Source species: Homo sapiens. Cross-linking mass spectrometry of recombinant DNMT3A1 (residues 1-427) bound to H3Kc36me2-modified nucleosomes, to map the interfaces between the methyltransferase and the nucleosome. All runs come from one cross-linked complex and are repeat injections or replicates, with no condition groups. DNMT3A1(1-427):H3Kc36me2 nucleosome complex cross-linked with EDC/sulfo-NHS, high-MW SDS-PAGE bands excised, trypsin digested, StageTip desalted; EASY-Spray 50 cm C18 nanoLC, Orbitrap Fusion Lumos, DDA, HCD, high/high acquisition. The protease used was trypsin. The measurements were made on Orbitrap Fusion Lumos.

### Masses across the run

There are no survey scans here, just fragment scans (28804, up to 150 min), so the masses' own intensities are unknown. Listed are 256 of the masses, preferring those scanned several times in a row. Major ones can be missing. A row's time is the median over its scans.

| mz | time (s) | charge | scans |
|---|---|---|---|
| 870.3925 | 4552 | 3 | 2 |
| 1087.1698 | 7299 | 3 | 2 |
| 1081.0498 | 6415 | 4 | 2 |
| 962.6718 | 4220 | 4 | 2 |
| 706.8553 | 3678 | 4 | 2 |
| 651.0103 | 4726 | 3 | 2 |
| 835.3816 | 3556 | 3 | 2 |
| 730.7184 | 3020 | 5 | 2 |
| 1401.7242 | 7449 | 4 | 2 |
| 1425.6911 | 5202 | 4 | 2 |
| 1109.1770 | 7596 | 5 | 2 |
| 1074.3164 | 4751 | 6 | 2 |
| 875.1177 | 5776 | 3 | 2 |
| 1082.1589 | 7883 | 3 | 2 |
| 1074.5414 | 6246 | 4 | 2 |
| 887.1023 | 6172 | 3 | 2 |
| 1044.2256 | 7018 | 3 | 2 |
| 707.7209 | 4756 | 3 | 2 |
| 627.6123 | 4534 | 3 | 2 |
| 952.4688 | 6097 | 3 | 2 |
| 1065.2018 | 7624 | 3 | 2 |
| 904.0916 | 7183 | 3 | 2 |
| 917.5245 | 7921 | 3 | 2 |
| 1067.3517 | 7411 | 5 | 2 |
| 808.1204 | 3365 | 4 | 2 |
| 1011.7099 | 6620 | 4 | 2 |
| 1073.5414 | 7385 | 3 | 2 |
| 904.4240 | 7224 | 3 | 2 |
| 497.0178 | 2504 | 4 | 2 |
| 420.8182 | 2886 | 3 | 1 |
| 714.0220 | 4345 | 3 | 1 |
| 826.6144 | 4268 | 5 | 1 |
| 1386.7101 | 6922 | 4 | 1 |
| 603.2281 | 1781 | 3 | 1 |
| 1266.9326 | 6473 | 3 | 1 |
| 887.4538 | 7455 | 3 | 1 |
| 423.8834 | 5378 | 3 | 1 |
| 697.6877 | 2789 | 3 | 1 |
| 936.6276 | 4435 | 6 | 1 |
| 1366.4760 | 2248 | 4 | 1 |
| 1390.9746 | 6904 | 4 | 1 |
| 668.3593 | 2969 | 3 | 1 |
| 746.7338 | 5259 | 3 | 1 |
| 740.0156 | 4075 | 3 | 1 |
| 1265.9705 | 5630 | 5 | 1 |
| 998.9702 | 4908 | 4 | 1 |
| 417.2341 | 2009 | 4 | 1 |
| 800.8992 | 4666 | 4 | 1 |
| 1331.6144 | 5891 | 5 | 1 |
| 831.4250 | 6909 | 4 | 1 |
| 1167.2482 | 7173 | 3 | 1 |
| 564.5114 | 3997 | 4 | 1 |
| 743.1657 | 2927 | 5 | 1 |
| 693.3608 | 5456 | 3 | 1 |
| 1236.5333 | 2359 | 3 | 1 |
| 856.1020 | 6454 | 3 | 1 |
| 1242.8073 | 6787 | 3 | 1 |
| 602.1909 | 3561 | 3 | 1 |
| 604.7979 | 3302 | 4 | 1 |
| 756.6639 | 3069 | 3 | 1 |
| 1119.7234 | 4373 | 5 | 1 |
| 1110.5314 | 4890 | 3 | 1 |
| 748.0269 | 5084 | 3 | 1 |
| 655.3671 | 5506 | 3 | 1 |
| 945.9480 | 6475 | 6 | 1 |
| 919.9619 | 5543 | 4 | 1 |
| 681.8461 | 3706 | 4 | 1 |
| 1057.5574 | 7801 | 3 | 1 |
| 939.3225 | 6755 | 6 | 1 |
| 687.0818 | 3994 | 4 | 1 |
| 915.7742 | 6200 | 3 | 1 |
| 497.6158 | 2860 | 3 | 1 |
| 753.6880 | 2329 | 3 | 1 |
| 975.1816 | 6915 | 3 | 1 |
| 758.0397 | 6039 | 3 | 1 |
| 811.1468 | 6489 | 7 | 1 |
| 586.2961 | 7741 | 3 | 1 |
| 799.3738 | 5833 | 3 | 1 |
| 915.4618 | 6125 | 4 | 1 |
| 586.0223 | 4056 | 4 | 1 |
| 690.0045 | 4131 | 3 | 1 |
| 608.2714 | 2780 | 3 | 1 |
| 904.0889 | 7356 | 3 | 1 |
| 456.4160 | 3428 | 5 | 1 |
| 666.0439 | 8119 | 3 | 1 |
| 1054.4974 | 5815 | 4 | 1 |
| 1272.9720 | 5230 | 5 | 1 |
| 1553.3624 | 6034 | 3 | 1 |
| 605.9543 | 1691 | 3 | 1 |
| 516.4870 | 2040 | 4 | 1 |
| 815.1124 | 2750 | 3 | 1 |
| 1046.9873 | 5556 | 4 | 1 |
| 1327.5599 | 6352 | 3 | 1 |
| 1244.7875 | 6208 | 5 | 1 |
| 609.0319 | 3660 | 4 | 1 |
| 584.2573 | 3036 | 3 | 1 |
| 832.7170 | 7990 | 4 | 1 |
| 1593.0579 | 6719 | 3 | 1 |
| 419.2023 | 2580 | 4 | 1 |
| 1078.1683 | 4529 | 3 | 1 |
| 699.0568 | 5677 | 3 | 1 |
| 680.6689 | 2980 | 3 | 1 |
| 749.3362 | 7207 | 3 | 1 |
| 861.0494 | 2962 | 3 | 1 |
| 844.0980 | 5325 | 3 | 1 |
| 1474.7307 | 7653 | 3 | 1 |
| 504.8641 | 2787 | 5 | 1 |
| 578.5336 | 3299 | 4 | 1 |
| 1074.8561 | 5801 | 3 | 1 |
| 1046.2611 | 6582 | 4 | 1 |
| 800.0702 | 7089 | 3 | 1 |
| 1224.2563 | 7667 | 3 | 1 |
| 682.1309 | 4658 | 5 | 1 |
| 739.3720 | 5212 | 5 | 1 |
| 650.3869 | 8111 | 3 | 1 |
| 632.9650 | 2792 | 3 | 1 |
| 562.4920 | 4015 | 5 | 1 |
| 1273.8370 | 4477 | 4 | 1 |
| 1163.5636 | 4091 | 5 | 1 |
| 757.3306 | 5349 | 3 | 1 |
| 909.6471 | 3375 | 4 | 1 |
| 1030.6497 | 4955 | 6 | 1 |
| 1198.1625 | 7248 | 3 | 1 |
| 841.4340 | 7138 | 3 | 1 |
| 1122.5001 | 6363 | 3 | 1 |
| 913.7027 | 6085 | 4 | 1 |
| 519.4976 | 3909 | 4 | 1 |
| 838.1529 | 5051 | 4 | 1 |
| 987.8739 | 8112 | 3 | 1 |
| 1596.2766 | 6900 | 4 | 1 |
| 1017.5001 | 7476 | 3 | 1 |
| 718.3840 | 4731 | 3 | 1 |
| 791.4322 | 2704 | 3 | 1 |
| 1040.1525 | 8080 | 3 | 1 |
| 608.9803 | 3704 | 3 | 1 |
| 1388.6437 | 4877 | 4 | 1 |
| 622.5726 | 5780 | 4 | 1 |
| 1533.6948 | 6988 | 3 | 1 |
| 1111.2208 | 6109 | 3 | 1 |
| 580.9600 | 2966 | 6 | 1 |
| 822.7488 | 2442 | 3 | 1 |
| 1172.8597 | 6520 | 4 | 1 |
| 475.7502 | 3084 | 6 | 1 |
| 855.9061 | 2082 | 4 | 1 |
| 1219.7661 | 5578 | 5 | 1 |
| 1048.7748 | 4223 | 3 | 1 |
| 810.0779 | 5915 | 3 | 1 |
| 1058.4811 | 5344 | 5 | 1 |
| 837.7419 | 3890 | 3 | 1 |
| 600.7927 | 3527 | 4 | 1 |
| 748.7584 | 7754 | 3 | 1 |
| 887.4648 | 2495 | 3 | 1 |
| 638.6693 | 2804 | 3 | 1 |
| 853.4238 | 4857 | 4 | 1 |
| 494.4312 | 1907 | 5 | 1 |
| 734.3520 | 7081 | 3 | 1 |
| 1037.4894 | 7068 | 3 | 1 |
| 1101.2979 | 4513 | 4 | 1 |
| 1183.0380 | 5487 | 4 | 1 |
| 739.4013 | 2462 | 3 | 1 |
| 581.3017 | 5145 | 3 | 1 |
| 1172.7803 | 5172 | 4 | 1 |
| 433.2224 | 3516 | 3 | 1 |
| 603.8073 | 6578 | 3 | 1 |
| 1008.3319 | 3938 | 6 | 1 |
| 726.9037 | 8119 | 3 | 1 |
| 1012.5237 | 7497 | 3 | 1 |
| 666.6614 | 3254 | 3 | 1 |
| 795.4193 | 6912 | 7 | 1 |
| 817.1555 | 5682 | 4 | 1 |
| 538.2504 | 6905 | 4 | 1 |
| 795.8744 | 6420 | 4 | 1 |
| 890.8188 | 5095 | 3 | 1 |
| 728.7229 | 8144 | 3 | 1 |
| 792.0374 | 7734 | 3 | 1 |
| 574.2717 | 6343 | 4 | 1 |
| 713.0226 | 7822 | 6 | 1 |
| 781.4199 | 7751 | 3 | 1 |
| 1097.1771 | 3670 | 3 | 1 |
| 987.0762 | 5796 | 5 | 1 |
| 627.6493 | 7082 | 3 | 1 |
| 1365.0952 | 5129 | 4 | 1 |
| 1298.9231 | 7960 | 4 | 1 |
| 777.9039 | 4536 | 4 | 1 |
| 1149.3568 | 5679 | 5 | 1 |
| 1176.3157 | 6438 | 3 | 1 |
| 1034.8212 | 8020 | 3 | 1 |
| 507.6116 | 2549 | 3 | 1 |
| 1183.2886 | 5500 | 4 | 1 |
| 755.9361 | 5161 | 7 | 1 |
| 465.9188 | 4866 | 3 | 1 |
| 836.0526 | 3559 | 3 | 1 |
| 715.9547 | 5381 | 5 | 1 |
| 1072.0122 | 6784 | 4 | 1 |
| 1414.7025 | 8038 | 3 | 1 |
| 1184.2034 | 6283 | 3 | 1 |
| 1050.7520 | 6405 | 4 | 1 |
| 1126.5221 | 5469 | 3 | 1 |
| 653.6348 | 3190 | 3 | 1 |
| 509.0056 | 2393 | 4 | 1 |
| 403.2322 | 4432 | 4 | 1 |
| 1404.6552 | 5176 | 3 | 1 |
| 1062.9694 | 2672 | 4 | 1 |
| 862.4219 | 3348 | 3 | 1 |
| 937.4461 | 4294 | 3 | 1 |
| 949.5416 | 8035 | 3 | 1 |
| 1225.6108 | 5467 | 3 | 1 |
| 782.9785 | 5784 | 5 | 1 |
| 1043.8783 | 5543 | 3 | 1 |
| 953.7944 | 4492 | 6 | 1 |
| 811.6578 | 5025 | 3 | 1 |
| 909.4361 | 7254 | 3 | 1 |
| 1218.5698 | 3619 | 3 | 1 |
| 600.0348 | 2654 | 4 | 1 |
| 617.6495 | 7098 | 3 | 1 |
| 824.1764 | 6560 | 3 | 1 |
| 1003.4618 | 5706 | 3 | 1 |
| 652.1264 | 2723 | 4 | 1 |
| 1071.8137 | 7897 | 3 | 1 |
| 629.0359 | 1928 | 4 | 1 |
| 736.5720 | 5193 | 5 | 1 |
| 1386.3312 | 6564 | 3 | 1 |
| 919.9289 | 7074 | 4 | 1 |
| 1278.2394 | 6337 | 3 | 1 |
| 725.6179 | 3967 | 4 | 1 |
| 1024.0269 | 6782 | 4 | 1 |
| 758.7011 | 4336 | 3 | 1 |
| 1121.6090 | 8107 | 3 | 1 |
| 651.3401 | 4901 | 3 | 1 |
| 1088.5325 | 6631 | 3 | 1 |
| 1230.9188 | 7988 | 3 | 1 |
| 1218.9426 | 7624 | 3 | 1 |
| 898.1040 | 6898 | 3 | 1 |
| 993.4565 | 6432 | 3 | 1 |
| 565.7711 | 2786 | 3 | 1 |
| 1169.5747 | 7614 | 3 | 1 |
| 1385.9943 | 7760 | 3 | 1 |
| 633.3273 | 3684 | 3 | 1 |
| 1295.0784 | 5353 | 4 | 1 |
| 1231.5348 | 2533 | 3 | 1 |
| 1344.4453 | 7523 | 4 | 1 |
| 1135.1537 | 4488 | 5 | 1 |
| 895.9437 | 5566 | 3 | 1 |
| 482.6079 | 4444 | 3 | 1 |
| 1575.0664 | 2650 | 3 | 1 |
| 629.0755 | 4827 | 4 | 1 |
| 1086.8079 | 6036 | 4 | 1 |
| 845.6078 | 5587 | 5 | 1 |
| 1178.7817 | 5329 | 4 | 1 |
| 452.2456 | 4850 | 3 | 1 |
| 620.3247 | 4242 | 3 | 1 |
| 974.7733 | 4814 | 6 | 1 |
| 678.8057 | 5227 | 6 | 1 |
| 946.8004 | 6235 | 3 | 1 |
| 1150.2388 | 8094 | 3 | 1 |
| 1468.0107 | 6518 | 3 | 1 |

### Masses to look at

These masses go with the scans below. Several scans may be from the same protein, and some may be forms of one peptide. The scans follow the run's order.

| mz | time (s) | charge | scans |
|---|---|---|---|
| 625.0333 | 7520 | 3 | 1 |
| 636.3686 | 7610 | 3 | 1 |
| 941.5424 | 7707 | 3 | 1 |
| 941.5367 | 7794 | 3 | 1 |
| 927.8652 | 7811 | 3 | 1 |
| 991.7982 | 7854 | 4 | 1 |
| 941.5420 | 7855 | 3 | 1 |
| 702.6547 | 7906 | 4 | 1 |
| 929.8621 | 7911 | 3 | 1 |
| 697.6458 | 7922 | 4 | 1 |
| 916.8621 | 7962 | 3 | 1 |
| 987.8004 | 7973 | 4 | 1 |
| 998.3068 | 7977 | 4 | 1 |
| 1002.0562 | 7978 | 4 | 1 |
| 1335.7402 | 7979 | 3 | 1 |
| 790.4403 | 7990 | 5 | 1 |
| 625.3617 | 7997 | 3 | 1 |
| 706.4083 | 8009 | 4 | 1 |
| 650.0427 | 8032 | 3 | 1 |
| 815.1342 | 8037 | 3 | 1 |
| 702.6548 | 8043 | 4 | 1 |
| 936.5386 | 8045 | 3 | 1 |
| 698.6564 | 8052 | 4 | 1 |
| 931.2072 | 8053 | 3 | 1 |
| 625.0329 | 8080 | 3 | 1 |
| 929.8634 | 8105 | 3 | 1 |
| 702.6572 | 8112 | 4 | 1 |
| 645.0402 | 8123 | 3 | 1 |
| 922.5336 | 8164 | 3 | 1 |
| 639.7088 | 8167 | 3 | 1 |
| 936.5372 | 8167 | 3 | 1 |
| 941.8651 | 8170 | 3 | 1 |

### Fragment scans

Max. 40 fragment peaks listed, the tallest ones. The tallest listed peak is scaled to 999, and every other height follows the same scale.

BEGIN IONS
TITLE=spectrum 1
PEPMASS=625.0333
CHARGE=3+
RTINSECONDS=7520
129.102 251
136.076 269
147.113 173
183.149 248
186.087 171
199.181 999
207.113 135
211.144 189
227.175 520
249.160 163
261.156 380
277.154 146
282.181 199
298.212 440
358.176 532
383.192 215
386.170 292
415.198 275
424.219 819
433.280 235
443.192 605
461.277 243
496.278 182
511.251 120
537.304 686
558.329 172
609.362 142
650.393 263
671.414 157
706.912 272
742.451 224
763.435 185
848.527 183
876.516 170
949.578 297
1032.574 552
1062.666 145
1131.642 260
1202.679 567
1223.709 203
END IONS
First choice: LIAYPIAVE(-h2o)ALSLIYNK [low, 55%] or LIAYPIAVEALS(-h2o)LIYNK [very low, 35%]
The peaks do not settle the modification site.
Fragment annotation (first sequence): 199.181 is a_2, 424.219 is y_3, 537.304 is y_4, 1202.679 is y_11, 1032.574 is y_9, 227.175 is b_2, 298.212 is b_3, 261.156 is y_2, 706.912 is y_13(2+), 136.076 is Imm-Y, 650.393 is y_5, 1131.642 is y_10, 129.102 is y_1-H2O, 183.149 is internal-PI-CO, 461.277 is b_4, 433.280 is a_4, 742.451 is b_7, 383.192 is internal-E(-h2o)ALS, 1223.709 is b_12, 282.181 is internal-PIA, 211.144 is internal-PI, 147.113 is y_1, 558.329 is b_5, 249.160 is internal-IY-CO, 671.414 is b_6, 277.154 is internal-IY

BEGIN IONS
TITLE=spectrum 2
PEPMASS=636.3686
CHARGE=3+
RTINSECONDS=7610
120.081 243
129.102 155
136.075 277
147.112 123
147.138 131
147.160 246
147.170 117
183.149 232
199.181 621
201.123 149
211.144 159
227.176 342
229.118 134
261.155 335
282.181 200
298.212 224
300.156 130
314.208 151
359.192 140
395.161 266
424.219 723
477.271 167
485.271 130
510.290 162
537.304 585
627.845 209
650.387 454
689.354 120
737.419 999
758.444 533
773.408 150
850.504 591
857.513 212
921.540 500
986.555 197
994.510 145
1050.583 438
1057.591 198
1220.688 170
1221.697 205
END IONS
First choice: LIAYP(ox)IAVEALSLIYNK [low, 40%]
Fragment annotation: 737.419 is y_6, 424.219 is y_3, 199.181 is a_2, 850.504 is y_7, 537.304 is y_4, 758.444 is b_7, 921.540 is y_8, 650.387 is y_5, 1050.583 is y_9, 227.176 is b_2, 261.155 is y_2, 136.075 is Imm-Y, 298.212 is b_3, 857.513 is b_8, 1221.697 is y_11+i, 1057.591 is b_10, 986.555 is b_9, 1220.688 is y_11, 477.271 is internal-SLIY, 129.102 is y_1-H2O, 314.208 is internal-LSL, 201.123 is internal-LS, 229.118 is internal-VE, 300.156 is internal-AVE, 147.112 is y_1

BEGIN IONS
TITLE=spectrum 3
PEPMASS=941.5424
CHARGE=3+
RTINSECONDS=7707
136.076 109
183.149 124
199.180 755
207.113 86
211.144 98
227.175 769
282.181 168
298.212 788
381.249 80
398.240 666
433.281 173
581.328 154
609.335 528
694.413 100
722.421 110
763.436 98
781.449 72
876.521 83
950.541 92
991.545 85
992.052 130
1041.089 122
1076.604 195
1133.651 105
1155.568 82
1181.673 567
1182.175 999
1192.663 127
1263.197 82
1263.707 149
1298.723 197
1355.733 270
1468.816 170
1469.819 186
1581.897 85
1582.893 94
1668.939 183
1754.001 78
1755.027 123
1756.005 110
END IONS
First choice: none found

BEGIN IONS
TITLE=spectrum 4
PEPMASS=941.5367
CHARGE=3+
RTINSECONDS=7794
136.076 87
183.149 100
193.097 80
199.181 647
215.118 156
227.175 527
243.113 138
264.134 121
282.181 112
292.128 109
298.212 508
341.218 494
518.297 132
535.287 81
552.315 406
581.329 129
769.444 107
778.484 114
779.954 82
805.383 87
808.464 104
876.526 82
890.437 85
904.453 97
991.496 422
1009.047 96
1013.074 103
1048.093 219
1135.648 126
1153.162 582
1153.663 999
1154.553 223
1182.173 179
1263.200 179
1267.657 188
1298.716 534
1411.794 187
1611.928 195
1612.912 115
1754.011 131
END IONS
First choice: no confident match

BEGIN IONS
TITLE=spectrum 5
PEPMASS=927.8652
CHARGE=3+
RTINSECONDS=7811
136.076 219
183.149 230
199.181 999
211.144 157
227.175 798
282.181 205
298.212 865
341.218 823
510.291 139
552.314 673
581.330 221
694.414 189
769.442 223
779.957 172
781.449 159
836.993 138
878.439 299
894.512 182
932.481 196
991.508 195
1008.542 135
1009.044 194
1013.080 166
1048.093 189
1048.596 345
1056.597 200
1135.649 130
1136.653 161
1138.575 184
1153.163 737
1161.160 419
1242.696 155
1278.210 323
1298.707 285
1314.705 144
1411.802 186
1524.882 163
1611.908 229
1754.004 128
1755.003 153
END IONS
First choice: LIAYP(ox)IAVEALSLIYNKDLLPNPPK [low, 40%]
Fragment annotation: 199.181 is a_2, 298.212 is b_3, 341.218 is y_3, 227.175 is b_2, 552.314 is y_5, 1161.160 is y_21(2+), 1048.596 is y_19(2+)+i, 1278.210 is y_23(2+), 1298.707 is y_11, 183.149 is internal-LP-CO, 1611.908 is y_14, 136.076 is Imm-Y, 1048.093 is y_19(2+), 1411.802 is y_12, 1524.882 is y_13, 1136.653 is y_10+i, 211.144 is internal-LP, 1242.696 is y_22(2+), 1135.649 is y_10

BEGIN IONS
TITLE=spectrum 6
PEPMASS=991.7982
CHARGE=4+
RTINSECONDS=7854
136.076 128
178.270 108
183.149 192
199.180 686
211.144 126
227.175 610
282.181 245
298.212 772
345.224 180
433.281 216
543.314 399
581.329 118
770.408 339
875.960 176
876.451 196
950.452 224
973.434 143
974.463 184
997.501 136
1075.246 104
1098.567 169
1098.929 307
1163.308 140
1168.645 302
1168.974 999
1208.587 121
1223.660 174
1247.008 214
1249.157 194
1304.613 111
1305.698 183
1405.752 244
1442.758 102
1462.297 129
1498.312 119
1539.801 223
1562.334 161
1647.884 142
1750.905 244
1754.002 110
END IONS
First choice: LIAYPIAVEALSLIYNKDLLPNPPKTW(ox)EEIPALDK [very low, 30%] or LIAYPIAVEALSLIYNKDLLPNPP(ox)KTWEEIPALDK [very low, 5%]
The peaks do not settle the modification site.
Fragment annotation (first sequence): 1168.974 is y_31(3+)+i, 298.212 is b_3, 199.180 is a_2, 227.175 is b_2, 543.314 is y_5, 770.408 is y_13(2+), 1168.645 is y_31(3+), 282.181 is internal-PIA, 1405.752 is y_24(2+), 1750.905 is y_15, 1539.801 is y_13, 1249.157 is y_21(2+), 183.149 is internal-PI-CO, 1305.698 is y_22(2+), 875.960 is y_15(2+), 1562.334 is y_27(2+), 1462.297 is y_25(2+), 136.076 is Imm-Y, 211.144 is internal-PI, 581.329 is internal-PIAVEA, 1442.758 is y_12

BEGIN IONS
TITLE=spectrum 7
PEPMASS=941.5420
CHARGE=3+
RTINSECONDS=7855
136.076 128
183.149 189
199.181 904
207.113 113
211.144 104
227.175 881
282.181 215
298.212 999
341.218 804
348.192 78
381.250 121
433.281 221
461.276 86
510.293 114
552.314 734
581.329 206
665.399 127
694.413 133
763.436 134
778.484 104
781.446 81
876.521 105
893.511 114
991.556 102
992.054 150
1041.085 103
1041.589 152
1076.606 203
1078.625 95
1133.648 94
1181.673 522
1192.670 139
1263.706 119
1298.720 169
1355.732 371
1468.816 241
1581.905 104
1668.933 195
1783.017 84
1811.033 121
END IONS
First choice: LIAYPIAVEALSLIYNK(cam)DLLPNPPK [fairly high, 85%]
Fragment annotation: 298.212 is b_3, 199.181 is a_2, 227.175 is b_2, 341.218 is y_3, 552.314 is y_5, 1181.673 is y_21(2+), 1355.732 is y_11, 1468.816 is y_12, 433.281 is a_4, 282.181 is internal-PIA, 581.329 is internal-PIAVEA, 1076.606 is y_19(2+), 1668.933 is y_14, 183.149 is internal-PI-CO, 1298.720 is y_23(2+), 1041.589 is b_10, 992.054 is y_17(2+)+i, 1192.670 is y_10, 136.076 is Imm-Y, 665.399 is y_6, 381.250 is internal-PIAV, 510.293 is internal-PIAVE, 893.511 is y_8, 778.484 is y_7, 211.144 is internal-PI, 1581.905 is y_13, 1041.085 is y_18(2+), 991.556 is y_17(2+), 1078.625 is y_9, 461.276 is b_4, 348.192 is internal-IAY

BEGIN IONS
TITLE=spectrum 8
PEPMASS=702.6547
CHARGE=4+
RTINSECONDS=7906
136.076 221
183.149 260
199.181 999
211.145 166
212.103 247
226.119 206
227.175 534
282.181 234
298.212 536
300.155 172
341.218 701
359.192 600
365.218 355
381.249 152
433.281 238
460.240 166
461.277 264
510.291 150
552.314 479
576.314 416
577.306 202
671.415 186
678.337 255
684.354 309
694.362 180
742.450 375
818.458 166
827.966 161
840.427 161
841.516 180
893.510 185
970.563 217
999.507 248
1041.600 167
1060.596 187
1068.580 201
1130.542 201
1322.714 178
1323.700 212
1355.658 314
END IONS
First choice: LIAYPIAVEALSLIYNK(ac)DLLPNPPK [low, 40%]
Fragment annotation: 199.181 is a_2, 341.218 is y_3, 298.212 is b_3, 227.175 is b_2, 552.314 is y_5, 742.450 is b_7, 461.277 is b_4, 183.149 is internal-PI-CO, 212.103 is internal-PN, 433.281 is a_4, 282.181 is internal-PIA, 136.076 is Imm-Y, 970.563 is b_9, 1323.700 is y_11-NH3, 1060.596 is y_19-NH3(2+), 671.415 is b_6, 893.510 is y_8, 841.516 is b_8, 1322.714 is y_11-H2O, 300.155 is internal-AVE, 1041.600 is b_10, 818.458 is y_14-H2O(2+), 211.145 is internal-PI, 381.249 is internal-PIAV, 510.291 is internal-PIAVE

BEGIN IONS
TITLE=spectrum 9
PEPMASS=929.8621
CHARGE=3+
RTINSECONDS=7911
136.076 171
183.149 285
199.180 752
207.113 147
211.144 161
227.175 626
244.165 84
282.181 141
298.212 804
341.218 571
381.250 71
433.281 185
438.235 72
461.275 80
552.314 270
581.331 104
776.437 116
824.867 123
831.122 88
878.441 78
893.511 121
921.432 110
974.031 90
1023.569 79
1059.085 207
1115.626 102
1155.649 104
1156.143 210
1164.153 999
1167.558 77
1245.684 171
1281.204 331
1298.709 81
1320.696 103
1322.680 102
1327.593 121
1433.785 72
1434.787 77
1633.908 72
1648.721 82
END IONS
Compared with scan 7, the neutral mass is about 35.04 Da lighter. Recurring here: that scan's b_2, b_3, b_4, y_3 and y_5. Moved by the same mass, divided by the ion's charge: that scan's y_11 to 1320.696, y_12 to 1433.785, y_17(2+) to 974.031, y_18(2+) to 1023.569, y_19(2+) to 1059.085.
First choice: LIAYPIAVEALSLIYNKDLLPNPPK, carrying a sodium ion in place of a proton (+21.982 Da) at an undetermined site [fairly high, 90%]
Fragment annotation: 1164.153 is y_21(2+), 298.212 is b_3, 199.180 is a_2, 227.175 is b_2, 341.218 is y_3, 1281.204 is y_23(2+), 183.149 is internal-PI-CO, 552.314 is y_5, 1156.143 is y_21-NH3(2+)+i, 1059.085 is y_19(2+), 433.281 is a_4, 1245.684 is y_22(2+), 136.076 is Imm-Y, 211.144 is internal-PI, 282.181 is internal-PIA, 1155.649 is y_21-NH3(2+), 581.331 is internal-PIAVEA, 1320.696 is y_11, 1115.626 is y_20(2+), 974.031 is y_17(2+), 244.165 is y_2, 461.275 is b_4, 1023.569 is y_18(2+), 1434.787 is y_12+i, 438.235 is y_4-NH3, 1433.785 is y_12, 381.250 is internal-PIAV

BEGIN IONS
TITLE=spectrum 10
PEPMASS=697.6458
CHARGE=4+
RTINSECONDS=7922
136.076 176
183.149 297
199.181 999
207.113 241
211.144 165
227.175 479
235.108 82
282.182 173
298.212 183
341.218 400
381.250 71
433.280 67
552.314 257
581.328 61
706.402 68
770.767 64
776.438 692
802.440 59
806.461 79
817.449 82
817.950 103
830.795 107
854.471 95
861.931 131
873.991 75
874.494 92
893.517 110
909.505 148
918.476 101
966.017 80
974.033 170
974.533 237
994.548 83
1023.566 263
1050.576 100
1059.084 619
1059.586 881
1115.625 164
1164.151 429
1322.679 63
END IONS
The same neutral mass and time as scan 9, whose b_3, y_3, y_5, y_17(2+), y_18(2+), y_19(2+), y_20(2+) and y_21(2+) are here too. So this is probably the same peptide, although on its own this scan gives no match.
First choice: unknown

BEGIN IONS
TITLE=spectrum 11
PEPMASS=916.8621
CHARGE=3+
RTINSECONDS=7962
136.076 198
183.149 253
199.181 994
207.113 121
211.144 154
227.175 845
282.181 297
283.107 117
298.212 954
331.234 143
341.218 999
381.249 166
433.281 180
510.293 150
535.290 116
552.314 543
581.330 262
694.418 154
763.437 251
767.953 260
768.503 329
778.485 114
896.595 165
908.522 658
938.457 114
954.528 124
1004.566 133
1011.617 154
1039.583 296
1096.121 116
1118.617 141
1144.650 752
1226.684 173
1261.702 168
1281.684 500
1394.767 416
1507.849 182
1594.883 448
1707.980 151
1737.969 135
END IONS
Relative to scan 7, the neutral mass is about 74.04 Da lighter. Recurring here: scan 7's b_2, b_3, y_3, y_5 and y_7. Moved by the same mass: that scan's y_10 to 1118.617, y_11 to 1281.684, y_12 to 1394.767, y_13 to 1507.849, y_14 to 1594.883.
First choice: LIAYPIAVEALSLIYN(-nh3)KDLLPNPPK [medium, 65%]
Fragment annotation: 341.218 is y_3, 199.181 is a_2, 298.212 is b_3, 227.175 is b_2, 1144.650 is y_21(2+), 552.314 is y_5, 1281.684 is y_11, 1594.883 is y_14, 1394.767 is y_12, 282.181 is internal-PIA, 1039.583 is y_19(2+), 581.330 is internal-PIAVEA, 183.149 is internal-PI-CO, 136.076 is Imm-Y, 1507.849 is y_13, 1261.702 is y_23(2+), 381.249 is internal-PIAV, 211.144 is internal-PI, 1707.980 is y_15, 510.293 is internal-PIAVE, 1118.617 is y_10, 954.528 is y_17(2+), 535.290 is y_5-NH3, 1096.121 is y_20(2+), 778.485 is y_7

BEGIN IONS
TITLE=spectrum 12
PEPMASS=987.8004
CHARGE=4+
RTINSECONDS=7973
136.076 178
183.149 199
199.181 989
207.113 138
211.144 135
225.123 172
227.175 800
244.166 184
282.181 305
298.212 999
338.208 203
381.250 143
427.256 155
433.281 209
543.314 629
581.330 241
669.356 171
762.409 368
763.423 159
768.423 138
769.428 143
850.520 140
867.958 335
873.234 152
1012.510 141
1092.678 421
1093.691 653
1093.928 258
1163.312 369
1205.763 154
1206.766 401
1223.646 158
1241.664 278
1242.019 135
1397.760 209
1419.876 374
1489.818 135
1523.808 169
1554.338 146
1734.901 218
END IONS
Compared with scan 7, this peptide measures about 1125.57 Da heavier. Shared peaks include that scan's b_2 and b_3. Shifted by that mass, divided by the ion's charge: scan 7's y_17(2+) to 1554.338 (y_27(2+) here).
First choice: LIAYPIAVEALSLIYNKDLLPNPPKTWEEIPALDK [fairly high, 90%]
Fragment annotation: 298.212 is b_3, 199.181 is a_2, 227.175 is b_2, 543.314 is y_5, 1163.312 is y_31(3+), 762.409 is y_13(2+), 867.958 is y_15(2+), 282.181 is internal-PIA, 581.330 is internal-PIAVEA, 1734.901 is y_15, 1397.760 is y_24(2+), 183.149 is internal-PI-CO, 136.076 is Imm-Y, 1523.808 is y_13, 1554.338 is y_27(2+), 381.250 is internal-PIAV, 211.144 is internal-PI, 1489.818 is y_26(2+)

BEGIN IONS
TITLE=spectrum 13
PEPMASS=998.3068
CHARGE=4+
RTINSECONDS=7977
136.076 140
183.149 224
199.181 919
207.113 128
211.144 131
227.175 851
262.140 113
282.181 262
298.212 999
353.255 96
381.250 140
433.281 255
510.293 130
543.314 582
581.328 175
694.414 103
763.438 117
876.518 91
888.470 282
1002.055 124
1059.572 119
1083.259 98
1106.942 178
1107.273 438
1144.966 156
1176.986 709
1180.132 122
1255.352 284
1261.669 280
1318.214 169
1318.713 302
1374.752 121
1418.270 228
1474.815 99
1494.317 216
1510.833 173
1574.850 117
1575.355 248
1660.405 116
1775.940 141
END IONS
First choice: unknown

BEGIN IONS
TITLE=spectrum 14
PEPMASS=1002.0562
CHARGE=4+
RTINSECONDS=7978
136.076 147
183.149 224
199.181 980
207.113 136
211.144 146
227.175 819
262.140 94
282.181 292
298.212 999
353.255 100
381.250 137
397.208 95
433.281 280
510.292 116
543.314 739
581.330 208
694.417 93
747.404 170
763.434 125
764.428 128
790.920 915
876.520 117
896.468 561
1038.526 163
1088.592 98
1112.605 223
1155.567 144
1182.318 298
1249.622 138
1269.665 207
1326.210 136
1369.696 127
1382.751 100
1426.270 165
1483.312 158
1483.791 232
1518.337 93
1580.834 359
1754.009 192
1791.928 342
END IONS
First choice: LIAYPIAVEALSLIYNKDLLPNPPK(cam)TWEEIPALDK [very low, 20%] or LIAYPIAVEALSLIYNKDLLPNPPKTWE(cam)EIPALDK [very low, 10%] or LIAYPIAVEALSLIYNKDLLPNPPKTWEE(cam)IPALDK [very low, 10%]
The peaks do not settle the modification site.
Fragment annotation (first sequence): 298.212 is b_3, 199.181 is a_2, 790.920 is y_13(2+), 227.175 is b_2, 543.314 is y_5, 896.468 is y_15(2+), 1580.834 is y_13, 1791.928 is y_15, 1182.318 is y_31(3+), 282.181 is internal-PIA, 1483.791 is y_12, 183.149 is internal-PI-CO, 581.330 is internal-PIAVEA, 1269.665 is y_21(2+), 1426.270 is y_24(2+), 136.076 is Imm-Y, 211.144 is internal-PI, 381.250 is internal-PIAV, 1326.210 is y_22(2+), 1369.696 is y_11-NH3, 510.292 is internal-PIAVE, 1382.751 is y_23(2+), 1088.592 is y_28(3+), 397.208 is internal-PALD, 262.140 is y_2, 1518.337 is y_26(2+)

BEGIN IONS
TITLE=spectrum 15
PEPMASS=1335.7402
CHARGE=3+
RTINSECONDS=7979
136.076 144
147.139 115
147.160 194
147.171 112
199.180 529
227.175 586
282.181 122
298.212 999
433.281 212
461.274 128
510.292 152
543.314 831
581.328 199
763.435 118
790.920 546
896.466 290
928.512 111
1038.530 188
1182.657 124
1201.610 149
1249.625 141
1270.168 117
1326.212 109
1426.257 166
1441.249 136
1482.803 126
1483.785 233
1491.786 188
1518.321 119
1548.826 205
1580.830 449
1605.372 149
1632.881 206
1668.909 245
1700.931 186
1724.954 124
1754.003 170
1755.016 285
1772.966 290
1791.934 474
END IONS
First choice: LIAYPIAVEALSLIYNKDLLPNPPK(cam)TWEEIPALDK [very low, 35%]
Fragment annotation: 298.212 is b_3, 543.314 is y_5, 227.175 is b_2, 790.920 is y_13(2+), 199.180 is a_2, 1791.934 is y_15, 1580.830 is y_13, 896.466 is y_15(2+), 1772.966 is y_31(2+), 1483.785 is y_12, 433.281 is a_4, 581.328 is internal-PIAVEA, 1426.257 is y_24(2+), 510.292 is internal-PIAVE, 1201.610 is y_10, 136.076 is Imm-Y, 461.274 is b_4, 1482.803 is y_25(2+), 282.181 is internal-PIA, 1518.321 is y_26(2+), 1326.212 is y_22(2+)

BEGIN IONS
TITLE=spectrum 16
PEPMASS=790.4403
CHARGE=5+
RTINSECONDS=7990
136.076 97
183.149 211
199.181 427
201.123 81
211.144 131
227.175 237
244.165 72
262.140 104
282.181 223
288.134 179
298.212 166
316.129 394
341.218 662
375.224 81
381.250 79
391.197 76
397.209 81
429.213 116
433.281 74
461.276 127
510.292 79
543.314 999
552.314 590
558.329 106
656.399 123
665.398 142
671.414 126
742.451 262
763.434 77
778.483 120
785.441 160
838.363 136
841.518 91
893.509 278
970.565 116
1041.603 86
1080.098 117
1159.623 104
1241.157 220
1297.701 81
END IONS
Same neutral mass as scan 12, at another charge and at about the same time. The peaks in common include scan 12's b_2, b_3 and y_5.
First choice: LIAYPIAVEALSLIYNKDLLPNPPKTWEEIPALDK [high, 99%]
Fragment annotation: 543.314 is y_5, 199.181 is a_2, 316.129 is internal-WE, 742.451 is b_7, 227.175 is b_2, 282.181 is internal-PIA, 1241.157 is y_21(2+), 183.149 is internal-PI-CO, 288.134 is internal-TW, 298.212 is b_3, 785.441 is y_7, 211.144 is internal-PI, 461.276 is b_4, 671.414 is b_6, 656.399 is y_6, 970.565 is b_9, 558.329 is b_5, 262.140 is y_2, 1159.623 is y_20(2+), 136.076 is Imm-Y, 841.518 is b_8, 1041.603 is b_10, 1297.701 is y_22(2+), 375.224 is y_3, 201.123 is internal-LS, 397.209 is internal-PALD, 510.292 is internal-PIAVE, 381.250 is internal-PIAV, 391.197 is internal-IYN, 433.281 is a_4

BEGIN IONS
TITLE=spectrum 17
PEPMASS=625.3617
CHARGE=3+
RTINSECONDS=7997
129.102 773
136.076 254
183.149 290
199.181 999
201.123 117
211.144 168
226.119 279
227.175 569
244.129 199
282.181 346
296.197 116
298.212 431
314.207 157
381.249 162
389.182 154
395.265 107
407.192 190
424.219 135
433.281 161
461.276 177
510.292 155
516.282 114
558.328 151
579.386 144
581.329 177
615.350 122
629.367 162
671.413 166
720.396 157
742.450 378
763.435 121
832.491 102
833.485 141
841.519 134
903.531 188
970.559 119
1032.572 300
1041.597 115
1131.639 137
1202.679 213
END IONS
Relative to scan 7, this peptide measures about 948.54 Da lighter. Shared peaks include scan 7's b_2, b_3, b_4 and b_10. Moved by the same mass: that scan's y_10 to 244.129 (y_2 here), y_11 to 407.192 (y_3 here), y_14 to 720.396 (y_6 here).
First choice: LIAYPIAVEALSLIYN(-nh3)K [low, 55%]
Fragment annotation: 199.181 is a_2, 129.102 is y_1-H2O, 227.175 is b_2, 298.212 is b_3, 742.450 is b_7, 282.181 is internal-PIA, 183.149 is internal-PI-CO, 226.119 is y_2-H2O, 136.076 is Imm-Y, 244.129 is y_2, 407.192 is y_3, 461.276 is b_4, 581.329 is internal-PIAVEA, 211.144 is internal-PI, 671.413 is b_6, 381.249 is internal-PIAV, 433.281 is a_4, 314.207 is internal-LSL, 720.396 is y_6, 510.292 is internal-PIAVE, 389.182 is y_3-H2O, 558.328 is b_5, 841.519 is b_8, 970.559 is b_9, 201.123 is internal-LS, 296.197 is internal-LSL-H2O, 1041.597 is b_10

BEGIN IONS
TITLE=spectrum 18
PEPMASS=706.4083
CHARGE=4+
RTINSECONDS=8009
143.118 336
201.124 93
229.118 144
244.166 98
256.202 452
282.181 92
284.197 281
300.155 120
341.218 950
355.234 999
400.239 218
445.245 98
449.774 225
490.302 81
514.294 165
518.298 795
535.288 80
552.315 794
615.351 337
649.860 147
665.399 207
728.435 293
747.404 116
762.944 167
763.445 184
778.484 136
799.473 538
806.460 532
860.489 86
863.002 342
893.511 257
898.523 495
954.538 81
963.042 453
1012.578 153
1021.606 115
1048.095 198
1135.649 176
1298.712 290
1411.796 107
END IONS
Same neutral mass as scan 7, at another charge, but 3 min later. A modification may sit on another residue here, which would move the fragments between the two sites. Recurring here: scan 7's y_3, y_5, y_6, y_7 and y_8.
First choice: (cam)-LIAYPIAVEALSLIYNKDLLPNPPK [medium, 70%]
Fragment annotation: 355.234 is b_3, 341.218 is y_3, 518.298 is b_4, 552.315 is y_5, 799.473 is b_7, 806.460 is y_14(2+), 963.042 is y_17(2+), 256.202 is a_2, 863.002 is y_15(2+), 615.351 is b_5, 143.118 is a_1, 728.435 is b_6, 284.197 is b_2, 893.511 is y_8, 665.399 is y_6, 1048.095 is y_19(2+), 763.445 is y_13(2+)+i, 1135.649 is y_10, 762.944 is y_13(2+), 1012.578 is y_18(2+), 649.860 is y_11(2+), 229.118 is internal-VE, 778.484 is y_7, 300.155 is internal-AVE, 1021.606 is y_9, 244.166 is y_2, 445.245 is internal-IAYP, 201.124 is internal-LS, 282.181 is internal-PIA, 490.302 is a_4, 535.288 is y_5-NH3

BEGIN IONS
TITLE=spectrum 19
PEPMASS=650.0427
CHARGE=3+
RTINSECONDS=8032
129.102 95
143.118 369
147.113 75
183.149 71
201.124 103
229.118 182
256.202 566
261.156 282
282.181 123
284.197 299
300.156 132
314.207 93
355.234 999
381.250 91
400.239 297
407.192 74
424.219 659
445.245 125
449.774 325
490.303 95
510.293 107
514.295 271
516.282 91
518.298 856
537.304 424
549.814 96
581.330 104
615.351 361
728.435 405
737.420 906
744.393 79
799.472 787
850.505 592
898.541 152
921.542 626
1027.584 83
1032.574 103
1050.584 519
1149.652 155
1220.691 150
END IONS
First choice: (cam)-LIAYPIAVEALSLIYNK [low, 60%]
Fragment annotation: 355.234 is b_3, 737.420 is y_6, 518.298 is b_4, 799.472 is b_7, 424.219 is y_3, 921.542 is y_8, 850.505 is y_7, 256.202 is a_2, 1050.584 is y_9, 537.304 is y_4, 728.435 is b_6, 143.118 is a_1, 615.351 is b_5, 284.197 is b_2, 261.156 is y_2, 229.118 is internal-VE, 1149.652 is y_10, 898.541 is b_8, 1220.691 is y_11, 300.156 is internal-AVE, 445.245 is internal-IAYP, 282.181 is internal-PIA, 510.293 is internal-PIAVE, 581.330 is internal-PIAVEA, 201.124 is internal-LS, 1032.574 is y_9-H2O, 129.102 is y_1-H2O, 490.303 is a_4, 314.207 is internal-LSL, 381.250 is internal-PIAV, 1027.584 is b_9, 147.113 is y_1, 407.192 is y_3-NH3

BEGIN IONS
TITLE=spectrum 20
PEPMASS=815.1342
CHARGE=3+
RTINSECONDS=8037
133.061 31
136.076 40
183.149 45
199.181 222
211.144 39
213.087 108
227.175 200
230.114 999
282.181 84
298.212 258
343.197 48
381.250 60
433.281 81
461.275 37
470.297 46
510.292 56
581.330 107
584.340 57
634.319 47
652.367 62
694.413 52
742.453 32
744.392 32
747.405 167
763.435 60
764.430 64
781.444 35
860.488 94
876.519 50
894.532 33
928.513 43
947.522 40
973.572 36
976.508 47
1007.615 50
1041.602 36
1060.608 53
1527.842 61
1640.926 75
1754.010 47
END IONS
Compared with scan 7, the neutral mass is about 379.22 Da lighter. The peaks in common include scan 7's b_2, b_3, b_4 and b_10. Moved by the same mass: that scan's y_11 to 976.508 (y_8 here).
First choice: LIAYPIAVEALSLIYNKDLLPN [fairly high, 90%]
Fragment annotation: 230.114 is y_2, 298.212 is b_3, 199.181 is a_2, 227.175 is b_2, 213.087 is y_2-NH3, 581.330 is internal-PIAVEA, 282.181 is internal-PIA, 433.281 is a_4, 381.250 is internal-PIAV, 510.292 is internal-PIAVE, 343.197 is y_3, 976.508 is y_8, 470.297 is internal-KDLL, 183.149 is internal-PI-CO, 136.076 is Imm-Y, 211.144 is internal-PI, 461.275 is b_4, 1041.602 is b_10, 742.453 is b_7, 133.061 is y_1

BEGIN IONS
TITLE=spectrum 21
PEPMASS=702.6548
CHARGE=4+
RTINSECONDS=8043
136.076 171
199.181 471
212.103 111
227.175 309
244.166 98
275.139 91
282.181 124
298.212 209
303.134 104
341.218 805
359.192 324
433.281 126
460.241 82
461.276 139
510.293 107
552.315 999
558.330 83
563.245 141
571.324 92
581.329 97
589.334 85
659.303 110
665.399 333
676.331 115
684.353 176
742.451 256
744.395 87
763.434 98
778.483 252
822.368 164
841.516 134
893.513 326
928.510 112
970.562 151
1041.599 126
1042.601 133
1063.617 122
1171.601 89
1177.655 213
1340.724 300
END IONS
Against scan 7, this peptide measures about 15.01 Da lighter. Recurring here: that scan's b_3, b_4, b_10, y_3, y_5, y_6, y_7 and y_8. Shifted by that mass: scan 7's y_9 to 1063.617, y_10 to 1177.655, y_11 to 1340.724.
First choice: LIAYPIAVEALSLIYNK(ac)DLLPNPPK [fairly high, 90%]
Fragment annotation: 552.315 is y_5, 341.218 is y_3, 199.181 is a_2, 665.399 is y_6, 893.513 is y_8, 227.175 is b_2, 1340.724 is y_11, 742.451 is b_7, 778.483 is y_7, 1177.655 is y_10, 298.212 is b_3, 136.076 is Imm-Y, 970.562 is b_9, 563.245 is internal-YNK(ac)D, 461.276 is b_4, 841.516 is b_8, 1042.601 is b_10+i, 433.281 is a_4, 1041.599 is b_10, 282.181 is internal-PIA, 1063.617 is y_9, 212.103 is internal-PN, 510.293 is internal-PIAVE, 244.166 is y_2, 581.329 is internal-PIAVEA, 589.334 is y_10(2+), 558.330 is b_5

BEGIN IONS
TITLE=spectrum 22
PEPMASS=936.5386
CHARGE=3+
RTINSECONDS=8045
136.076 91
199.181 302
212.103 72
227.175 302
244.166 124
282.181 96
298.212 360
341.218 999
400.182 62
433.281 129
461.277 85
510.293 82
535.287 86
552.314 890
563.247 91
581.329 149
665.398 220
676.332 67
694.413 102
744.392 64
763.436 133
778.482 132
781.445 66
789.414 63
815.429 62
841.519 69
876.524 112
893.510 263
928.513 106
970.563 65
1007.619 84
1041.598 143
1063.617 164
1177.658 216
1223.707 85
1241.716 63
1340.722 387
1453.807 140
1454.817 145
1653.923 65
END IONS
Same neutral mass as scan 21, in a different charge state and at about the same time. Recurring here: that scan's y_3, y_5, y_6, y_7, y_8, y_9, y_10 and y_11.
First choice: LIAYPIAVEALSLIYNK(ac)DLLPNPPK [fairly high, 90%]
Fragment annotation: 341.218 is y_3, 552.314 is y_5, 1340.722 is y_11, 298.212 is b_3, 199.181 is a_2, 227.175 is b_2, 893.510 is y_8, 665.398 is y_6, 1177.658 is y_10, 1063.617 is y_9, 581.329 is internal-PIAVEA, 1454.817 is y_12+i, 1041.598 is b_10, 1453.807 is y_12, 778.482 is y_7, 433.281 is a_4, 244.166 is y_2, 282.181 is internal-PIA, 563.247 is internal-YNK(ac)D, 136.076 is Imm-Y, 535.287 is y_5-NH3, 461.277 is b_4, 1223.707 is b_12-H2O, 510.293 is internal-PIAVE, 212.103 is internal-PN, 841.519 is b_8, 970.563 is b_9, 1653.923 is y_14, 1241.716 is b_12, 400.182 is internal-NK(ac)D

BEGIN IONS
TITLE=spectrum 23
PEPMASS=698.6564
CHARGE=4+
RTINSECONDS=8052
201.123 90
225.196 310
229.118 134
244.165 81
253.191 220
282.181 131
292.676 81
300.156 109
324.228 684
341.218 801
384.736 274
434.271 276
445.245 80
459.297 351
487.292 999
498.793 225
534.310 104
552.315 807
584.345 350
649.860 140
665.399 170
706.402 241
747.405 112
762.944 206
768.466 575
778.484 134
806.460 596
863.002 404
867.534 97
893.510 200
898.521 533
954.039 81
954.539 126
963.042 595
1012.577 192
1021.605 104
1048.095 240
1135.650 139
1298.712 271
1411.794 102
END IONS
Against scan 7, the neutral mass is about 31.01 Da lighter. Recurring here: scan 7's y_3, y_5, y_6, y_7 and y_8.
First choice: (+26)-LIAYPIAVEALSLIYNKDLLPNPPK [fairly high, 85%]
Fragment annotation: 487.292 is b_4, 552.315 is y_5, 341.218 is y_3, 324.228 is b_3, 806.460 is y_14(2+), 963.042 is y_17(2+), 768.466 is b_7, 898.521 is y_16(2+), 863.002 is y_15(2+), 459.297 is a_4, 584.345 is b_5, 225.196 is a_2, 1298.712 is y_11, 706.402 is y_12(2+), 1048.095 is y_19(2+), 253.191 is b_2, 762.944 is y_13(2+), 893.510 is y_8, 1012.577 is y_18(2+), 665.399 is y_6, 649.860 is y_11(2+), 1135.650 is y_10, 229.118 is internal-VE, 778.484 is y_7, 282.181 is internal-PIA, 954.539 is y_17-H2O(2+)+i, 300.156 is internal-AVE, 1021.605 is y_9, 1411.794 is y_12, 867.534 is b_8, 201.123 is internal-LS, 954.039 is y_17-H2O(2+), 244.165 is y_2, 445.245 is internal-IAYP

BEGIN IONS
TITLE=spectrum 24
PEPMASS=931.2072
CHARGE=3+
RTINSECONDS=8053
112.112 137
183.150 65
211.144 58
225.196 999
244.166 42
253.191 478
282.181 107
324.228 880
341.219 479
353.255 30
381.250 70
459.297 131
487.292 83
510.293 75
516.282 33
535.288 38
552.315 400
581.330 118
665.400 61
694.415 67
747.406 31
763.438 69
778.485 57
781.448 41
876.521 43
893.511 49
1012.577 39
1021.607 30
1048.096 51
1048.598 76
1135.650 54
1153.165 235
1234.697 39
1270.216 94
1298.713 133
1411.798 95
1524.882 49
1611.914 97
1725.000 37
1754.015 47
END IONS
Same neutral mass as scan 23, at another charge and at about the same time. The peaks in common include that scan's y_7, y_8, y_9, y_10, y_11, y_12, y_18(2+) and y_19(2+).
First choice: (+26)-LIAYPIAVEALSLIYNKDLLPNPPK [fairly high, 85%]
Fragment annotation: 225.196 is a_2, 324.228 is b_3, 341.219 is y_3, 253.191 is b_2, 552.315 is y_5, 1153.165 is y_21(2+), 112.112 is a_1, 1298.713 is y_11, 459.297 is a_4, 581.330 is internal-PIAVEA, 282.181 is internal-PIA, 1611.914 is y_14, 1411.798 is y_12, 1270.216 is y_23(2+), 487.292 is b_4, 1048.598 is y_19(2+)+i, 510.293 is internal-PIAVE, 381.250 is internal-PIAV, 183.150 is internal-PI-CO, 665.400 is y_6, 211.144 is internal-PI, 778.485 is y_7, 1135.650 is y_10, 1048.096 is y_19(2+), 1524.882 is y_13, 893.511 is y_8, 244.166 is y_2, 1012.577 is y_18(2+), 1234.697 is y_22(2+), 535.288 is y_5-NH3, 1725.000 is y_15, 1021.607 is y_9

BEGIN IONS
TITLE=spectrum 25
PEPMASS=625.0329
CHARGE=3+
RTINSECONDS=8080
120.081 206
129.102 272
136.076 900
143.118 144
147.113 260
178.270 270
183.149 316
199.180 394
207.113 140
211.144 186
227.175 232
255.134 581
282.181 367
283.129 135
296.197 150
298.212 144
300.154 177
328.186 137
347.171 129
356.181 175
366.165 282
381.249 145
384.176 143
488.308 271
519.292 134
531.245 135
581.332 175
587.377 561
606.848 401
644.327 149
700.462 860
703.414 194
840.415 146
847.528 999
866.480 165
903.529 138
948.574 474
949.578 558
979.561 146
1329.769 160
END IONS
First choice: no peptide assigned

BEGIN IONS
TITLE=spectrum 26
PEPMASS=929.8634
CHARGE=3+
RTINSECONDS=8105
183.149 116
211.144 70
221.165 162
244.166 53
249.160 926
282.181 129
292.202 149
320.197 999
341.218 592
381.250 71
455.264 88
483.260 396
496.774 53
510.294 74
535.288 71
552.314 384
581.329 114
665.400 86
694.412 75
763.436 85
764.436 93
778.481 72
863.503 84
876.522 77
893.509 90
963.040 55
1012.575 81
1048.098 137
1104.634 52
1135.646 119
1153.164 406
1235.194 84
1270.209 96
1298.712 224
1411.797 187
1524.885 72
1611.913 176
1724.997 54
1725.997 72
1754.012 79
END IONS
First choice: not identified

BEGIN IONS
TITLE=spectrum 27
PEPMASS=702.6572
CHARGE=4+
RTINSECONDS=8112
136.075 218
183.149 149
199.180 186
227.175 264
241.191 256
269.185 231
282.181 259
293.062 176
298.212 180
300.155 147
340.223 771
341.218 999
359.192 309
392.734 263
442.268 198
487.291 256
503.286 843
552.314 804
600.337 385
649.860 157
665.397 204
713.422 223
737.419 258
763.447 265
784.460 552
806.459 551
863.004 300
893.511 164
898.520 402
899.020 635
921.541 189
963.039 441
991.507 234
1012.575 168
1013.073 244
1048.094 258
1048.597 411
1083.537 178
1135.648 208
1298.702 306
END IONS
The same neutral mass as scan 22, at another charge. A modification may sit on another residue here, which would move the fragments between the two sites. Recurring here: scan 22's y_3, y_5, y_6 and y_8.
First choice: (ac)-LIAYPIAVEALSLIYNKDLLPNPPK [fairly high, 85%]
Fragment annotation: 341.218 is y_3, 503.286 is b_4, 552.314 is y_5, 340.223 is b_3, 899.020 is y_16(2+)+i, 784.460 is b_7, 806.459 is y_14(2+), 963.039 is y_17(2+), 1048.597 is y_19(2+)+i, 898.520 is y_16(2+), 600.337 is b_5, 1298.702 is y_11, 863.004 is y_15(2+), 227.175 is internal-LI, 282.181 is internal-PIA, 1048.094 is y_19(2+), 241.191 is a_2, 269.185 is b_2, 713.422 is b_6, 136.075 is Imm-Y, 1135.648 is y_10, 665.397 is y_6, 199.180 is internal-LI-CO, 1012.575 is b_9, 893.511 is y_8, 649.860 is y_11(2+), 300.155 is internal-AVE

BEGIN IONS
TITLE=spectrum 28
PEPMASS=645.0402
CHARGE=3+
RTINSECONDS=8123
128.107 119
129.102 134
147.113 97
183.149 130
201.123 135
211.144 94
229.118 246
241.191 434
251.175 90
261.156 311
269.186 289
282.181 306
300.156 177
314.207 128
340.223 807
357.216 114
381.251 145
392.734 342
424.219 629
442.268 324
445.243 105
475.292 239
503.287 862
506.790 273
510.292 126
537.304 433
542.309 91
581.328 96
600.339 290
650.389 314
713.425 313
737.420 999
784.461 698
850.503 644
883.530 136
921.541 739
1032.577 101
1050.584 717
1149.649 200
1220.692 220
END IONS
Compared with scan 27, the neutral mass is about 874.50 Da lighter. Recurring here: that scan's b_2, b_3, b_4, b_5, b_6 and b_7. Moved by the same mass: scan 27's y_10 to 261.156 (y_2 here).
First choice: (ac)-LIAYPIAVEALSLIYNK [medium, 65%]
Fragment annotation: 737.420 is y_6, 503.287 is b_4, 340.223 is b_3, 921.541 is y_8, 1050.584 is y_9, 784.461 is b_7, 850.503 is y_7, 424.219 is y_3, 241.191 is a_2, 537.304 is y_4, 650.389 is y_5, 713.425 is b_6, 261.156 is y_2, 282.181 is internal-PIA, 600.339 is b_5, 269.186 is b_2, 229.118 is internal-VE, 475.292 is a_4, 1220.692 is y_11, 1149.649 is y_10, 300.156 is internal-AVE, 381.251 is internal-PIAV, 883.530 is b_8, 201.123 is internal-LS, 129.102 is y_1-H2O, 183.149 is internal-PI-CO, 314.207 is internal-LSL, 510.292 is internal-PIAVE, 128.107 is a_1, 445.243 is internal-IAYP, 1032.577 is y_9-H2O, 147.113 is y_1, 581.328 is internal-PIAVEA, 211.144 is internal-PI, 251.175 is b_2-H2O

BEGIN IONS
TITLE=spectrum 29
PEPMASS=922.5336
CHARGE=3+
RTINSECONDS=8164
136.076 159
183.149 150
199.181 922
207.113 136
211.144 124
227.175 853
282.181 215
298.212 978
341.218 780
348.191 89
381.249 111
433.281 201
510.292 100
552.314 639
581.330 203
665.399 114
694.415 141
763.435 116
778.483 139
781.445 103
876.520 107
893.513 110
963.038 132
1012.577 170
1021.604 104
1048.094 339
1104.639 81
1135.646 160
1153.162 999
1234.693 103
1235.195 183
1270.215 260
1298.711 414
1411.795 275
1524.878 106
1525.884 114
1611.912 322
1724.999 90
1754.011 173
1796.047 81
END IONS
Compared with scan 7, the neutral mass is about 57.03 Da lighter. Shared peaks include that scan's b_2, b_3, y_3, y_5, y_6, y_7 and y_8. Moved by the same mass: scan 7's y_9 to 1021.604, y_10 to 1135.646, y_11 to 1298.711, y_12 to 1411.795, y_13 to 1524.878.
First choice: LIAYPIAVEALSLIYNKDLLPNPPK [high, 99%]
Fragment annotation: 1153.162 is y_21(2+), 298.212 is b_3, 199.181 is a_2, 227.175 is b_2, 341.218 is y_3, 552.314 is y_5, 1298.711 is y_11, 1048.094 is y_19(2+), 1611.912 is y_14, 1411.795 is y_12, 1270.215 is y_23(2+), 282.181 is internal-PIA, 581.330 is internal-PIAVEA, 1235.195 is y_22(2+)+i, 1012.577 is y_18(2+), 1135.646 is y_10, 136.076 is Imm-Y, 183.149 is internal-PI-CO, 778.483 is y_7, 963.038 is y_17(2+), 211.144 is internal-PI, 665.399 is y_6, 1525.884 is y_13+i, 381.249 is internal-PIAV, 893.513 is y_8, 1524.878 is y_13, 1021.604 is y_9, 1234.693 is y_22(2+), 510.292 is internal-PIAVE, 1724.999 is y_15, 348.191 is internal-IAY, 1104.639 is y_20(2+), 1796.047 is y_16

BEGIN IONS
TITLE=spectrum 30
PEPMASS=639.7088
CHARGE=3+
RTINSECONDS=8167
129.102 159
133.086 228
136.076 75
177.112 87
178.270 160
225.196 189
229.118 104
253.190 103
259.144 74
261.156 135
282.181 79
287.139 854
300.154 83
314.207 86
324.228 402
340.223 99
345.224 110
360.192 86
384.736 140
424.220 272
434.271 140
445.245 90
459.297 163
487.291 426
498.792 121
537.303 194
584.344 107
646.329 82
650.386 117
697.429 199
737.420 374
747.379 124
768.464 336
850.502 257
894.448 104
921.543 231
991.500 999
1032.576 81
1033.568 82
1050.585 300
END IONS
Compared with scan 23, this peptide measures about 874.49 Da lighter. Recurring here: that scan's b_2, b_3, b_4, b_5 and b_7. Moved by the same mass: that scan's y_10 to 261.156 (y_2 here), y_11 to 424.220 (y_3 here), y_12 to 537.303 (y_4 here).
First choice: (+26)-LIAYPIAVEALSLIYNK [fairly high, 90%]
Fragment annotation: 487.291 is b_4, 324.228 is b_3, 737.420 is y_6, 768.464 is b_7, 1050.585 is y_9, 424.220 is y_3, 850.502 is y_7, 921.543 is y_8, 697.429 is b_6, 537.303 is y_4, 225.196 is a_2, 459.297 is a_4, 129.102 is y_1-H2O, 261.156 is y_2, 650.386 is y_5, 584.344 is b_5, 229.118 is internal-VE, 253.190 is b_2, 445.245 is internal-IAYP, 314.207 is internal-LSL, 300.154 is internal-AVE, 1032.576 is y_9-H2O, 282.181 is internal-PIA, 136.076 is Imm-Y

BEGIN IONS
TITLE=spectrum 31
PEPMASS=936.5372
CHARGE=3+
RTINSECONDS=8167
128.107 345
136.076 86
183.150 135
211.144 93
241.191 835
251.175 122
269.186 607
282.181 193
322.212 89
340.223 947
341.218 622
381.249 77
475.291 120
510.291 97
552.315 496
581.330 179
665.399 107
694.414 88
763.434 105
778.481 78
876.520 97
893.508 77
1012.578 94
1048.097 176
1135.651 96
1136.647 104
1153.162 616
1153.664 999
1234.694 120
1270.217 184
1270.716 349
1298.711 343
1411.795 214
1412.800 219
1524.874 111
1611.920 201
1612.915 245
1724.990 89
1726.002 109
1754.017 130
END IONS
Same neutral mass as scan 21, at another charge, but 2 min later. A modification may sit on another residue here, which would move the fragments between the two sites. Recurring here: scan 21's y_3, y_5, y_6, y_7 and y_8.
First choice: (ac)-LIAYPIAVEALSLIYNKDLLPNPPK [medium, 70%]
Fragment annotation: 1153.664 is y_21(2+)+i, 340.223 is b_3, 241.191 is a_2, 341.218 is y_3, 1153.162 is y_21(2+), 269.186 is b_2, 552.315 is y_5, 1270.716 is y_23(2+)+i, 128.107 is a_1, 1298.711 is y_11, 1612.915 is y_14+i, 1412.800 is y_12+i, 1411.795 is y_12, 1611.920 is y_14, 282.181 is internal-PIA, 1270.217 is y_23(2+), 581.330 is internal-PIAVEA, 1048.097 is y_19(2+), 183.150 is internal-PI-CO, 251.175 is b_2-H2O, 1234.694 is y_22(2+), 1524.874 is y_13, 1726.002 is y_15+i, 665.399 is y_6, 1136.647 is y_10+i, 510.291 is internal-PIAVE, 1135.651 is y_10, 1012.578 is b_9, 211.144 is internal-PI, 1724.990 is y_15, 322.212 is b_3-H2O, 136.076 is Imm-Y, 778.481 is y_7, 381.249 is internal-PIAV, 893.508 is y_8

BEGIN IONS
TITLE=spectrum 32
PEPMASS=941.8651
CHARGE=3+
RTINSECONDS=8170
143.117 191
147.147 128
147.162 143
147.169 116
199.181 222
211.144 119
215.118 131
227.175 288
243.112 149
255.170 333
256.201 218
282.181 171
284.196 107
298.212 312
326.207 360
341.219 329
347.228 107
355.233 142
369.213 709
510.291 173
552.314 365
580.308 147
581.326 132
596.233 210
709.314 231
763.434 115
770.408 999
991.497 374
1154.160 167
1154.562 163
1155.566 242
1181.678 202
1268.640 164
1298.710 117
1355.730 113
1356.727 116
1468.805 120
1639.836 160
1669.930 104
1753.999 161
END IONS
First choice: LIAYPIAVEALSLIYNK(cm)DLLPNPPK [very low, 30%]
Fragment annotation: 552.314 is y_5, 341.219 is y_3, 298.212 is b_3, 227.175 is b_2, 199.181 is a_2, 510.291 is internal-PIAVE, 282.181 is internal-PIA, 581.326 is internal-PIAVEA, 1356.727 is y_11, 284.196 is internal-IAV, 1669.930 is y_14

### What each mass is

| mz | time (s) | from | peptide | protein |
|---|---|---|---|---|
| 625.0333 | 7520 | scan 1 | LIAYPIAVE(-h2o)ALSLIYNK (site uncertain) | malE |
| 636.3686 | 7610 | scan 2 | LIAYP(ox)IAVEALSLIYNK (only a guess) | malE, if the peptide is right |
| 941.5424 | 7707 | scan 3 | not assigned | - |
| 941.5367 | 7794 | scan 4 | not assigned | - |
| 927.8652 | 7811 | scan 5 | LIAYP(ox)IAVEALSLIYNKDLLPNPPK (only a guess) | malE, if the peptide is right |
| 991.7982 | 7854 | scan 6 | LIAYPIAVEALSLIYNKDLLPNPPKTW(ox)EEIPALDK (only a guess) | malE, if the peptide is right |
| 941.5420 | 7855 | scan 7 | LIAYPIAVEALSLIYNK(cam)DLLPNPPK | malE |
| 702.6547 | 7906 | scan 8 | LIAYPIAVEALSLIYNK(ac)DLLPNPPK (only a guess) | malE, if the peptide is right |
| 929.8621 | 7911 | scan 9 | LIAYPIAVEALSLIYNKDLLPNPPK plus a sodium ion in place of a proton (+21.982 Da), site not determined | malE |
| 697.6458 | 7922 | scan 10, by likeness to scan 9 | LIAYPIAVEALSLIYNKDLLPNPPK with a sodium ion in place of a proton (+21.982 Da); the site is not settled | malE |
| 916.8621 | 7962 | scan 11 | LIAYPIAVEALSLIYN(-nh3)KDLLPNPPK (uncertain) | malE, if the peptide is right |
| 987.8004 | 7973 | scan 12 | LIAYPIAVEALSLIYNKDLLPNPPKTWEEIPALDK | malE |
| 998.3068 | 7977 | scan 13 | not assigned | - |
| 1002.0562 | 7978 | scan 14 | LIAYPIAVEALSLIYNKDLLPNPPK(cam)TWEEIPALDK (only a guess) | malE, if the peptide is right |
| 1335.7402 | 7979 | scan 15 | LIAYPIAVEALSLIYNKDLLPNPPK(cam)TWEEIPALDK (only a guess) | malE, if the peptide is right |
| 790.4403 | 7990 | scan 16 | LIAYPIAVEALSLIYNKDLLPNPPKTWEEIPALDK | malE |
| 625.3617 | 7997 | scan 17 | LIAYPIAVEALSLIYN(-nh3)K (uncertain) | malE, if the peptide is right |
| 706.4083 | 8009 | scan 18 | (cam)-LIAYPIAVEALSLIYNKDLLPNPPK (uncertain) | malE, if the peptide is right |
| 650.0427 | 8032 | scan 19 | (cam)-LIAYPIAVEALSLIYNK (uncertain) | malE, if the peptide is right |
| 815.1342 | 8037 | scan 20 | LIAYPIAVEALSLIYNKDLLPN | malE |
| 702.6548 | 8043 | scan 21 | LIAYPIAVEALSLIYNK(ac)DLLPNPPK | malE |
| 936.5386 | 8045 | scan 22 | LIAYPIAVEALSLIYNK(ac)DLLPNPPK | malE |
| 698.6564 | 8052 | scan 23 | (+26)-LIAYPIAVEALSLIYNKDLLPNPPK | malE |
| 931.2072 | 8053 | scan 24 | (+26)-LIAYPIAVEALSLIYNKDLLPNPPK | malE |
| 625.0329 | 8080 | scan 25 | not assigned | - |
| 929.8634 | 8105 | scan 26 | not assigned | - |
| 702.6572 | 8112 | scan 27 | (ac)-LIAYPIAVEALSLIYNKDLLPNPPK | malE |
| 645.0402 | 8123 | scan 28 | (ac)-LIAYPIAVEALSLIYNK (uncertain) | malE, if the peptide is right |
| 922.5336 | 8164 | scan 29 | LIAYPIAVEALSLIYNKDLLPNPPK | malE |
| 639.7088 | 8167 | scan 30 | (+26)-LIAYPIAVEALSLIYNK | malE |
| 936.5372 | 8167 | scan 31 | (ac)-LIAYPIAVEALSLIYNKDLLPNPPK (uncertain) | malE, if the peptide is right |
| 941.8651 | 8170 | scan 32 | LIAYPIAVEALSLIYNK(cm)DLLPNPPK (only a guess) | malE, if the peptide is right |

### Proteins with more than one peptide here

- Scans 1, 7, 9, 12, 16, 20, 21, 22, 23, 24, 27, 29 and 30: 4 peptides of Maltose/maltodextrin-binding periplasmic protein (malE, P0AEX9, Escherichia coli). These scans cover residues 129-163 of its 396 residues. Scans 2, 5, 6, 8, 11, 14, 15, 17, 18, 19, 28, 31 and 32 may belong here too.